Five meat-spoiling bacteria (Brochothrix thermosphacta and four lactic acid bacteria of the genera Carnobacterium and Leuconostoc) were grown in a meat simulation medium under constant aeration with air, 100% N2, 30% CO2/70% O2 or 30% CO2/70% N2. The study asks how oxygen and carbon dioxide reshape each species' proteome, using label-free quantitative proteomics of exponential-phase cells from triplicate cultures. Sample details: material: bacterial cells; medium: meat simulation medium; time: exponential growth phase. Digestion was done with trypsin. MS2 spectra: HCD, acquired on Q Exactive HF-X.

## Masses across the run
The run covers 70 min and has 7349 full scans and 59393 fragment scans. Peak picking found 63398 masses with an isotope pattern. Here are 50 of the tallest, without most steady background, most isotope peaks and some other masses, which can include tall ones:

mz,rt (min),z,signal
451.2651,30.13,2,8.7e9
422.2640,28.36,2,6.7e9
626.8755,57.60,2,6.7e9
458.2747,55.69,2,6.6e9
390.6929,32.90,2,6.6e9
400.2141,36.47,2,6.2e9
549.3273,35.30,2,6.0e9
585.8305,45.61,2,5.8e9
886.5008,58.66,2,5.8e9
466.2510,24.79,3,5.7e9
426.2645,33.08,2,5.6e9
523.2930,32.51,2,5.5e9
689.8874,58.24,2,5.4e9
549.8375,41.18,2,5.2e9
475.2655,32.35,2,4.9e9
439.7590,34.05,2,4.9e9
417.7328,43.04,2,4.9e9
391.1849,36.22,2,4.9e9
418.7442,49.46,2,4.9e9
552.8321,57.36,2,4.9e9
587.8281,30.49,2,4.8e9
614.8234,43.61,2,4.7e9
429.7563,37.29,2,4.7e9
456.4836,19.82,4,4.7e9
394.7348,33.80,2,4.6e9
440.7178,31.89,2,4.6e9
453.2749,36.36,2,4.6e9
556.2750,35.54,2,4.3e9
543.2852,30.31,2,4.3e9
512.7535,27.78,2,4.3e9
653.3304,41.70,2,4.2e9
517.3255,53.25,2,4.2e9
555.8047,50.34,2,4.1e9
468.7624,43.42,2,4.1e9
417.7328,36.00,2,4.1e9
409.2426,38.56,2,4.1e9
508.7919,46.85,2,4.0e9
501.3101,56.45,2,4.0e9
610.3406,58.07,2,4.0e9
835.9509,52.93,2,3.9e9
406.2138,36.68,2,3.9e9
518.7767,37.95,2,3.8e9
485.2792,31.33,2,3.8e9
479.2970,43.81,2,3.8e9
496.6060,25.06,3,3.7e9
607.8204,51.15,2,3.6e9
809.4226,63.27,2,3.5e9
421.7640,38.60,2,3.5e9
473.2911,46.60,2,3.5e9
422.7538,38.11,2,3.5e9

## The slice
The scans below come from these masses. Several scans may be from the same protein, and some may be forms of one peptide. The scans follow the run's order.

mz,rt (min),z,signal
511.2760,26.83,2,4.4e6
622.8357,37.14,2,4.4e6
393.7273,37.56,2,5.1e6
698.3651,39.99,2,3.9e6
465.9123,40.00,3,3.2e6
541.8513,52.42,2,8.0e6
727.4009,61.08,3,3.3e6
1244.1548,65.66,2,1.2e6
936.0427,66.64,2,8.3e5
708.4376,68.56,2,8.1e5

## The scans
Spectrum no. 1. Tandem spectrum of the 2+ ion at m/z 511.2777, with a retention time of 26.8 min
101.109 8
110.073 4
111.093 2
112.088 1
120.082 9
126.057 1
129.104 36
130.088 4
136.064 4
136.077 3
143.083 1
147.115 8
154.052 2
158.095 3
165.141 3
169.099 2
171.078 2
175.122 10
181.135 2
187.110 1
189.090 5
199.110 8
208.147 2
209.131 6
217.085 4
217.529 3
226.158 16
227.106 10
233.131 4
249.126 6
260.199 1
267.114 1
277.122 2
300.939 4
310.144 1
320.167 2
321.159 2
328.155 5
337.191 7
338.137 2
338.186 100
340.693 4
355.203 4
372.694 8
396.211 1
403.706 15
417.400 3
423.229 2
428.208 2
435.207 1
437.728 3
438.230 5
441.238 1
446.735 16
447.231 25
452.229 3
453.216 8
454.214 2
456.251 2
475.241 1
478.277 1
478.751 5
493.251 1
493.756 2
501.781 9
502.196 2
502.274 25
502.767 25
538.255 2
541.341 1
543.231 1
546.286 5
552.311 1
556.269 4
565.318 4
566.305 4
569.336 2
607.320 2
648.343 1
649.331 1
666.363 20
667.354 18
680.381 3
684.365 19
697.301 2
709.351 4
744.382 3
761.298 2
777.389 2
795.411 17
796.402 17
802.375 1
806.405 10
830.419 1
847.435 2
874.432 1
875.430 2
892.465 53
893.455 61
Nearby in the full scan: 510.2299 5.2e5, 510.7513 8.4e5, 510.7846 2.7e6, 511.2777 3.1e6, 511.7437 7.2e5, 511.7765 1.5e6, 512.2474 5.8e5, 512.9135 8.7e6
Best candidate: no confident match

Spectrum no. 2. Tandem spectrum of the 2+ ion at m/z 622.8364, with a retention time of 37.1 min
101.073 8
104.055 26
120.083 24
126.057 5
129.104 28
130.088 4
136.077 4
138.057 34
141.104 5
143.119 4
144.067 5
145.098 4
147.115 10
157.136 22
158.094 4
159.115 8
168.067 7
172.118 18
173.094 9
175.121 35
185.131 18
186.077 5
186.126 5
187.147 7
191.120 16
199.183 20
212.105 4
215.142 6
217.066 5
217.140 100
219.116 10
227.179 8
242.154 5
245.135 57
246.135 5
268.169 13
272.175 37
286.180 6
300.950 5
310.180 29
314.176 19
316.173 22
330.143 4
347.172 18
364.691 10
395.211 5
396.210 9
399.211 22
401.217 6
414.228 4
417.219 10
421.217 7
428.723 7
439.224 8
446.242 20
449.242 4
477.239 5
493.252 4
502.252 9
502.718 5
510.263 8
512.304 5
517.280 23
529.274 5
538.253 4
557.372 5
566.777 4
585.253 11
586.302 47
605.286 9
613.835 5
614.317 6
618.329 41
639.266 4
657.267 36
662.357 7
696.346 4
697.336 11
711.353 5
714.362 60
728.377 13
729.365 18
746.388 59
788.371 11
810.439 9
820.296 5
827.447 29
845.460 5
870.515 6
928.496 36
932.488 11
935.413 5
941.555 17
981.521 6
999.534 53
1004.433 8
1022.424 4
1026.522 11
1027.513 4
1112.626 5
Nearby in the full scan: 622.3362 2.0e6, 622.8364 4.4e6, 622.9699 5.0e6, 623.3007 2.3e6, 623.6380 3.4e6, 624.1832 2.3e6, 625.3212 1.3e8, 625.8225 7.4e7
Best candidate: MLATIQGQEPR isolated at M+1 (confident)
Protein: histidine kinase (C122C_0469, A0ABM9V4E6)
Fragment assignments: [(217.140, "a2+"), (714.362, "y6+"), (245.135, "b2+"), (999.534, "y9+"), (586.302, "y5+"), (272.175, "y2+"), (928.496, "y8+"), (175.121, "y1+"), (827.447, "y7+"), (104.055, "imm M"), (399.211, "b4-H2O+"), (157.136, "int LA-CO"), (316.173, "b3+"), (185.131, "int LA"), (268.169, "int LAT-H2O"), (697.336, "y6-NH3+"), (417.219, "b4+"), (173.094, "int AT"), (101.073, "imm Q"), (187.147, "int TI-CO"), (286.180, "int LAT"), (215.142, "int TI"), (981.521, "y9-H2O+"), (401.217, "y3+"), (1112.626, "y10+"), (242.154, "int IQ"), (529.274, "y4+"), (158.094, "y1-NH3+"), (414.228, "y7++"), (145.098, "int AT-CO"), (696.346, "y6-H2O+")]

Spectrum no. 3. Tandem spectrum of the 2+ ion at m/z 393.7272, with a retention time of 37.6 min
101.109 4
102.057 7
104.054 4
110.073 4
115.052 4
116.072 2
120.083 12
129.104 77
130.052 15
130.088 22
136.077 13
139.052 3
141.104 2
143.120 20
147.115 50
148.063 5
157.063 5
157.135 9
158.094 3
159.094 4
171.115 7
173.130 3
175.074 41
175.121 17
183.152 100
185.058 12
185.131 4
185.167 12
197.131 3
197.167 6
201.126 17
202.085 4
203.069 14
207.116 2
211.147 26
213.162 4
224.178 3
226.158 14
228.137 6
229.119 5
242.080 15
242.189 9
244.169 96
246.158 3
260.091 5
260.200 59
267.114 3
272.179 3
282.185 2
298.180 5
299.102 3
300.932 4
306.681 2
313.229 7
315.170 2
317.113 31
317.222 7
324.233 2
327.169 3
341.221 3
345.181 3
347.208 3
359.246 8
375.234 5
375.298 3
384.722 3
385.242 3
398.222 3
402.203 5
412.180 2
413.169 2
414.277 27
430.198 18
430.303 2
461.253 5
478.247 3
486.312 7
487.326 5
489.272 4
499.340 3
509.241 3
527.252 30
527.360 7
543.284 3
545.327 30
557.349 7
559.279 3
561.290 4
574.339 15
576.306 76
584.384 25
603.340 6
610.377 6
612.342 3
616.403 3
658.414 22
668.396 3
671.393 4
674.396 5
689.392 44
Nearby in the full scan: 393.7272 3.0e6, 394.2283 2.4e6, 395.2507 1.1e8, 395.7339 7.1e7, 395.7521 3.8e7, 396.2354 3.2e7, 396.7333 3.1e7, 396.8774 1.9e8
Best candidate: DSGIGIPK (confident)
Protein: histidine kinase (C122C_0469, A0ABM9V4E6)
Fragment assignments: [(244.169, "y2+"), (129.104, "y1-H2O+"), (147.115, "y1+"), (175.074, "a2+"), (414.277, "y4+"), (584.384, "y6+"), (130.088, "y1-NH3+"), (430.198, "b5+"), (242.080, "b3-H2O+"), (203.069, "b2+"), (226.158, "y2-H2O+"), (185.058, "b2-H2O+"), (527.360, "y5+"), (228.137, "int GIG"), (260.091, "b3+"), (402.203, "a5+"), (101.109, "imm K"), (543.284, "b6+"), (384.722, "p-H2O++"), (341.221, "int GIGI"), (315.170, "int SGIG")]

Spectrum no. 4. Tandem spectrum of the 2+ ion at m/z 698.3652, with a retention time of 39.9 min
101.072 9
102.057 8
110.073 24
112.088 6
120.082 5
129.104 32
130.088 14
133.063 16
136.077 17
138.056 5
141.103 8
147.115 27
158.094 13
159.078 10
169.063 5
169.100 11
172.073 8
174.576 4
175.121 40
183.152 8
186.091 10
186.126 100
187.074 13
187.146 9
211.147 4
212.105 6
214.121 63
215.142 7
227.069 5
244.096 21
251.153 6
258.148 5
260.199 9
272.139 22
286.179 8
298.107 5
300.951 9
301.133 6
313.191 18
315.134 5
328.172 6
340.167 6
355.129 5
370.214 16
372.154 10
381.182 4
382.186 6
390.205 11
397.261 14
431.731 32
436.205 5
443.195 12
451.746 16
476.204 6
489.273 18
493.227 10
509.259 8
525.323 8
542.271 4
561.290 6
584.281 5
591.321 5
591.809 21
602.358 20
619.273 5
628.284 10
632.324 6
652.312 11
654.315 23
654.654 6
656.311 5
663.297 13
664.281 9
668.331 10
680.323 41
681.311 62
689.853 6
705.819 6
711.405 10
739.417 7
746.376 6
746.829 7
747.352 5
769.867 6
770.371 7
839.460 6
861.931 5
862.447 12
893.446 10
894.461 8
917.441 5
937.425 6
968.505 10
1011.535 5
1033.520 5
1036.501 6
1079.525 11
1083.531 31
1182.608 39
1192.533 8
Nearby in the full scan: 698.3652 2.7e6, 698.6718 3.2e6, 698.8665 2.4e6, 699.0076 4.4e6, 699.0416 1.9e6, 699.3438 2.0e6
Best candidate: NVVDEQWQHIK (confident)
Protein: histidine kinase (C122C_0469, A0ABM9V4E6)
Fragment assignments: [(186.126, "a2+"), (214.121, "b2+"), (1182.608, "y9+"), (129.104, "y1-H2O+"), (1083.531, "y8+"), (147.115, "y1+"), (110.073, "imm H"), (591.809, "y9++"), (313.191, "b3+"), (397.261, "y3+"), (130.088, "y1-NH3+"), (968.505, "y7+"), (711.405, "y5+"), (260.199, "y2+"), (101.072, "imm Q"), (102.057, "imm E"), (525.323, "y4+"), (689.853, "p-NH3++"), (839.460, "y6+"), (542.271, "y8++")]

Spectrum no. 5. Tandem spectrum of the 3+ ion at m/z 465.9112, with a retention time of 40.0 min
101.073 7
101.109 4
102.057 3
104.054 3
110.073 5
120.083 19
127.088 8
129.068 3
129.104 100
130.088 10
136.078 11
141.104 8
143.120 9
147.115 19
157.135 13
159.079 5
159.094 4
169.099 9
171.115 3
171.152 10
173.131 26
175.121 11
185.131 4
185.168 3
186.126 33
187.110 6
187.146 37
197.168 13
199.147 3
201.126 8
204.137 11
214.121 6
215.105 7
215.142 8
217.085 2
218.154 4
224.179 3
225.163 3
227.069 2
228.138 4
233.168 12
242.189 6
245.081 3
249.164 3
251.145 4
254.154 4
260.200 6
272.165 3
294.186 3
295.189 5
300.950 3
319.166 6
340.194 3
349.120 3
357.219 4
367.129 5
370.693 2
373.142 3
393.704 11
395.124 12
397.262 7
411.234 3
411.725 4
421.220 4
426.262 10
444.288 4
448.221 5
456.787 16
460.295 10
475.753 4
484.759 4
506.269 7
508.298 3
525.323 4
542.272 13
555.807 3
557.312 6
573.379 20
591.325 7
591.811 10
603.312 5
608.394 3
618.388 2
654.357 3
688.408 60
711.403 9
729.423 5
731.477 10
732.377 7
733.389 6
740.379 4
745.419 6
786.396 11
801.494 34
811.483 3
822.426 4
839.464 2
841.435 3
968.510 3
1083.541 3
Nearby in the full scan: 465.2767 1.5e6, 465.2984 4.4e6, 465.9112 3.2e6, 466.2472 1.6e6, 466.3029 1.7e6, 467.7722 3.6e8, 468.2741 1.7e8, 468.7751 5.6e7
Same neutral mass as scan 4, at another charge and at about the same time. The peaks in common include scan 4's y3+, y4+, y5+, y6+, y7+, y8+, y8++ and y9++.
Best candidate: NVVDEQWQHIK (confident)
Protein: histidine kinase (C122C_0469, A0ABM9V4E6)
Fragment assignments: [(129.104, "y1-H2O+"), (186.126, "a2+"), (147.115, "y1+"), (542.272, "y8++"), (591.811, "y9++"), (130.088, "y1-NH3+"), (711.403, "y5+"), (397.262, "y3+"), (101.073, "imm Q"), (214.121, "b2+"), (242.189, "y2-H2O+"), (260.200, "y2+"), (110.073, "imm H"), (475.753, "y7-H2O++"), (525.323, "y4+"), (159.094, "imm W"), (101.109, "imm K"), (411.725, "y6-NH3++"), (484.759, "y7++"), (102.057, "imm E"), (508.298, "y4-NH3+"), (968.510, "y7+"), (1083.541, "y8+"), (839.464, "y6+")]

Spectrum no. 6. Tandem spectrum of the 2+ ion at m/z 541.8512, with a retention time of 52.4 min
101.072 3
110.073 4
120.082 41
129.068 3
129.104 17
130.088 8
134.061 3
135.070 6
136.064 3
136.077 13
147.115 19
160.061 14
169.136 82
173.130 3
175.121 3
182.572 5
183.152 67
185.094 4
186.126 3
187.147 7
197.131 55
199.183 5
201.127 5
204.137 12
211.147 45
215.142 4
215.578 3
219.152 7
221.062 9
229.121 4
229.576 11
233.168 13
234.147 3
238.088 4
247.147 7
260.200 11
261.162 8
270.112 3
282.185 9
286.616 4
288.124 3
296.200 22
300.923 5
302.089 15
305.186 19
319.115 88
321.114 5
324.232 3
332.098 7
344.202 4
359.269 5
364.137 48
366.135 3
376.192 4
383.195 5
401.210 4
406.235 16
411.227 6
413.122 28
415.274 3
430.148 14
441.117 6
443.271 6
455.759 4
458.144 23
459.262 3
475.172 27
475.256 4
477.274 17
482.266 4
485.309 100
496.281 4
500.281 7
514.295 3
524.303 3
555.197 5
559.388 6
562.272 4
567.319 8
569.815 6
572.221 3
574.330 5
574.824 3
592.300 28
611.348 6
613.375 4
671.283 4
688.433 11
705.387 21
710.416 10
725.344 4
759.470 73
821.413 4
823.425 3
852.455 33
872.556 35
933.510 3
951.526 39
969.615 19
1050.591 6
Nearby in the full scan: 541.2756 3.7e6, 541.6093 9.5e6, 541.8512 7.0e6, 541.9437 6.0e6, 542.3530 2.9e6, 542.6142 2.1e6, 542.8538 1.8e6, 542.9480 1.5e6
Best candidate: IPIAESLVIK (confident)
Protein: histidine kinase (C122C_0469, A0ABM9V4E6)
Fragment assignments: [(485.309, "y9++"), (759.470, "y7+"), (183.152, "a2+"), (211.147, "b2+"), (872.556, "y8+"), (147.115, "y1+"), (969.615, "y9+"), (129.104, "y1-H2O+"), (688.433, "y6+"), (260.200, "y2+"), (282.185, "int PIA"), (130.088, "y1-NH3+"), (559.388, "y5+"), (411.227, "int PIAE"), (611.348, "b6+"), (359.269, "y3+"), (401.210, "int IAES"), (270.112, "int AES-H2O"), (324.232, "b3+"), (288.124, "int AES")]

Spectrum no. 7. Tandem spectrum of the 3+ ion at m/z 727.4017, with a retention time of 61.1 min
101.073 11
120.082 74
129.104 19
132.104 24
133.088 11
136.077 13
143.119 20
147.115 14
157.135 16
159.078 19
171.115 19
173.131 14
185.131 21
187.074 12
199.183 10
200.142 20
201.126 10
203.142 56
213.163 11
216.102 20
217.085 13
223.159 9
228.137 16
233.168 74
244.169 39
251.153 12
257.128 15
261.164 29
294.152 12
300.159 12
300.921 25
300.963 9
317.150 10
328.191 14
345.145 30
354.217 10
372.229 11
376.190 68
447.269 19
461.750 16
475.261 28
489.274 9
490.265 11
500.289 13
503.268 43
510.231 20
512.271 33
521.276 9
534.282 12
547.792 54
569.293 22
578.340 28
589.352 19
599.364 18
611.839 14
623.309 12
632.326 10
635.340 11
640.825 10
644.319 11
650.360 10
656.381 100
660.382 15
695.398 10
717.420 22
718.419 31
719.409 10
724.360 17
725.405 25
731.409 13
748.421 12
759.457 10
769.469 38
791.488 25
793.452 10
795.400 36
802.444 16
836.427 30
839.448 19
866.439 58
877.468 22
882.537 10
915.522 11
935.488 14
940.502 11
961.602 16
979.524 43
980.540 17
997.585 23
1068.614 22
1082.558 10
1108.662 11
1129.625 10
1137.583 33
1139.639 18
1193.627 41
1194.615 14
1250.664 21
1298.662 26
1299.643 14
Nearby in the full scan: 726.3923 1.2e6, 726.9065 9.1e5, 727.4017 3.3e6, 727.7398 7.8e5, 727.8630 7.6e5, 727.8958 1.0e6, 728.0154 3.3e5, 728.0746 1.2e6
Best candidate: HIIDVFNTTAADLLGVQQPK (confident)
Protein: histidine kinase (C122C_0469, A0ABM9V4E6)
Fragment assignments: [(656.381, "y6+"), (120.082, "imm F"), (547.792, "b10-H2O++"), (244.169, "y2+"), (769.469, "y7+"), (512.271, "b9-H2O++"), (475.261, "int IDVF"), (578.340, "b5+"), (1298.662, "b12+"), (725.405, "b6+"), (997.585, "y9+"), (1068.614, "y10+"), (839.448, "b7+"), (129.104, "y1-H2O+"), (1139.639, "y11+"), (599.364, "y5+"), (980.540, "y9-NH3+"), (461.750, "b8-H2O++"), (147.115, "y1+"), (328.191, "int IDV"), (611.839, "y12-H2O++"), (500.289, "y4+"), (300.159, "int ADL"), (251.153, "b2+"), (940.502, "b8+"), (101.073, "imm Q"), (372.229, "y3+"), (317.150, "int NTT"), (640.825, "b12-H2O++"), (354.217, "y3-H2O+"), (882.537, "y8+"), (719.409, "y14-H2O++"), (521.276, "b9++"), (223.159, "a2+")]

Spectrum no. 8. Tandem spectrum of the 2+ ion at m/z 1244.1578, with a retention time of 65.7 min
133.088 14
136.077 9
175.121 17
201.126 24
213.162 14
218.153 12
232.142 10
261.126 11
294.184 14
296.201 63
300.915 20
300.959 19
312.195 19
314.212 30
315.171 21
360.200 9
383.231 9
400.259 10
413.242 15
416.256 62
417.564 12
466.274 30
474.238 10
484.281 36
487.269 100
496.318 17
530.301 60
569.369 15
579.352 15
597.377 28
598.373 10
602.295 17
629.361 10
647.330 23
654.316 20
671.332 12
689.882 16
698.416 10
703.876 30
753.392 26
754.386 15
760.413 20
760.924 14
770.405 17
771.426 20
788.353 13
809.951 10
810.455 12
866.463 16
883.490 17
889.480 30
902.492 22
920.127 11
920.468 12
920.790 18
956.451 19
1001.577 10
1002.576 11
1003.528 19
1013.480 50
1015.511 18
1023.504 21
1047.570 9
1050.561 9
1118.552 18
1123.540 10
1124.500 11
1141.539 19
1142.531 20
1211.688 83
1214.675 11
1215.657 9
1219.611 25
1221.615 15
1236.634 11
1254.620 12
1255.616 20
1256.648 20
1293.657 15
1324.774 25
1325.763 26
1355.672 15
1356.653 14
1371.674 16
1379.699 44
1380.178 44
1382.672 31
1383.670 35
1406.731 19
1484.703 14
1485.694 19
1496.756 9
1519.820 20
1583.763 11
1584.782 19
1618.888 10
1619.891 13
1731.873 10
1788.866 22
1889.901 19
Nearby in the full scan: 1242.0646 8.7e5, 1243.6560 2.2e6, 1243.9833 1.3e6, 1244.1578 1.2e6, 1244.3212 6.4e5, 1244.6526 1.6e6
Best candidate: TPLTAITGFVETLQGPAGEDPNTR isolated at M+2 (likely) / TPLTAITGFVETLQ(deam)GPAGEDPNTR isolated at M+1 (unlikely)
Protein: histidine kinase (C122C_0469, A0ABM9V4E6)
Fragment assignments under the best match: [(487.269, "y4+"), (1013.480, "y10+"), (484.281, "b5+"), (466.274, "b5-H2O+"), (1255.616, "y12+ M+1"), (1485.694, "y14+ M+1"), (1141.539, "y11+"), (956.451, "y9+"), (312.195, "b3+"), (175.121, "y1+"), (496.318, "int PLTAI"), (602.295, "y5+"), (413.242, "b4+"), (1355.672, "y13+"), (579.352, "b6-H2O+"), (1484.703, "y14+"), (294.184, "b3-H2O+"), (788.353, "y7+"), (1254.620, "y12+"), (1583.763, "y15+"), (1124.500, "y11-NH3+"), (1002.576, "b10+ M+1"), (1123.540, "y11-H2O+"), (698.416, "b7+"), (1001.577, "b10+"), (383.231, "int PLTA")]

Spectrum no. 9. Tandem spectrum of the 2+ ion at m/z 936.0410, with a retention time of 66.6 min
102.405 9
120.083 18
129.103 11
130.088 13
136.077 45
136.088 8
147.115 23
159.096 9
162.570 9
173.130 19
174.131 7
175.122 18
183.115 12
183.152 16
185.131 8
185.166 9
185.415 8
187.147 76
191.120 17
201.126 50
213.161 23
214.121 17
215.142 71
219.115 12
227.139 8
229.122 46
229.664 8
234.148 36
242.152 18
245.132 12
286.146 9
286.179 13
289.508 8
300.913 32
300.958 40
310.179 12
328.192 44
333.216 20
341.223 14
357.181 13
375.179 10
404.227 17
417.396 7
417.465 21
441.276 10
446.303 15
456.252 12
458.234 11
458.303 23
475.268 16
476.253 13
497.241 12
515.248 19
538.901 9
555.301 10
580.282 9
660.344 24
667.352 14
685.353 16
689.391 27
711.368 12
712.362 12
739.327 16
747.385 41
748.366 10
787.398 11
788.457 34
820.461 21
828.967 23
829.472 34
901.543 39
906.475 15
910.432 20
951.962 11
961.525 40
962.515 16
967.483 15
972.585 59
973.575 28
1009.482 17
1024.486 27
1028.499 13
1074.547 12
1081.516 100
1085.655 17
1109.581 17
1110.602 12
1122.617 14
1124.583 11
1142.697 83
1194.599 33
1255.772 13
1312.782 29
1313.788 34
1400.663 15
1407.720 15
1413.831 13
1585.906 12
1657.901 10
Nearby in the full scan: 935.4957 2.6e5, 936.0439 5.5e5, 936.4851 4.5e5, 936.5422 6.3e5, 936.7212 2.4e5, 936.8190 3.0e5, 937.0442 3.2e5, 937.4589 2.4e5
Best candidate: TIAN(deam)GTGLGLAIVNEIVSK (probable)
Protein: histidine kinase (C122C_0469, A0ABM9V4E6)
Fragment assignments: [(1142.697, "y11+"), (187.147, "a2+"), (215.142, "b2+"), (972.585, "y9+"), (901.543, "y8+"), (234.148, "y2+"), (829.472, "y17++ M+1"), (1313.788, "y13+ M+1"), (788.457, "y7+"), (1312.782, "y13+"), (689.391, "y6+"), (147.115, "y1+"), (828.967, "y17++"), (820.461, "y17-NH3++"), (333.216, "y3+"), (242.152, "int GLA"), (1085.655, "y10+"), (446.303, "y4+"), (341.223, "int GLGL"), (1255.772, "y12+"), (130.088, "y1-NH3+"), (286.179, "b3+"), (357.181, "int NEI"), (1413.831, "y14+"), (712.362, "b8-NH3+"), (456.252, "int IVNE"), (1585.906, "y16+"), (711.368, "b8-H2O+"), (129.103, "y1-H2O+"), (458.234, "b5+")]

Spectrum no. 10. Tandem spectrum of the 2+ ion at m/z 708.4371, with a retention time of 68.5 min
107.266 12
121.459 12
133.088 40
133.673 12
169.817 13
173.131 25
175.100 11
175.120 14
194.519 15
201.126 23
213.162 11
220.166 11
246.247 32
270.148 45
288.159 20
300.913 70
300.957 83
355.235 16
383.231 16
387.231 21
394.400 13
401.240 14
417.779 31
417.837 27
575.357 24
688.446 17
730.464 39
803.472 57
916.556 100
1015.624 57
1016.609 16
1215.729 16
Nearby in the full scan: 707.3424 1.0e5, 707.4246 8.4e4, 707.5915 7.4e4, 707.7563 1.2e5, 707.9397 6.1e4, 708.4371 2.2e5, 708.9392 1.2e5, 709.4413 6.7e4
Best candidate: LSSLVIDILSLSR (confident)
Protein: histidine kinase (C122C_0469, A0ABM9V4E6)
Fragment assignments: [(916.556, "y8+"), (803.472, "y7+"), (1015.624, "y9+"), (270.148, "b3-H2O+"), (173.131, "a2+"), (575.357, "y5+"), (201.126, "b2+"), (387.231, "int SSLV"), (288.159, "b3+"), (688.446, "y6+"), (383.231, "b4-H2O+"), (1215.729, "y11+"), (401.240, "b4+"), (175.120, "y1+"), (213.162, "int LV")]

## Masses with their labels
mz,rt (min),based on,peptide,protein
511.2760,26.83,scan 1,not assigned,-
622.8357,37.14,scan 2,MLATIQGQEPR isolated at M+1,histidine kinase (A0ABM9V4E6)
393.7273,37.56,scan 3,DSGIGIPK,histidine kinase (A0ABM9V4E6)
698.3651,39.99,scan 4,NVVDEQWQHIK,histidine kinase (A0ABM9V4E6)
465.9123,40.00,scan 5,NVVDEQWQHIK,histidine kinase (A0ABM9V4E6)
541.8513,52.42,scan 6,IPIAESLVIK,histidine kinase (A0ABM9V4E6)
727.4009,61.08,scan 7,HIIDVFNTTAADLLGVQQPK,histidine kinase (A0ABM9V4E6)
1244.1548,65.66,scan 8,TPLTAITGFVETLQGPAGEDPNTR isolated at M+2 (uncertain),histidine kinase (A0ABM9V4E6)
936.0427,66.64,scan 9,TIAN(deam)GTGLGLAIVNEIVSK,histidine kinase (A0ABM9V4E6)
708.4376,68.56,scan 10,LSSLVIDILSLSR,histidine kinase (A0ABM9V4E6)

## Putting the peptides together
- Scans 2, 3, 4, 5, 6, 7, 8, 9 and 10: 8 peptides of histidine kinase (C122C_0469, A0ABM9V4E6). These scans cover residues 69-79, 135-164, 243-266, 280-292, 308-318, 383-390 and 410-428 of its 451 residues.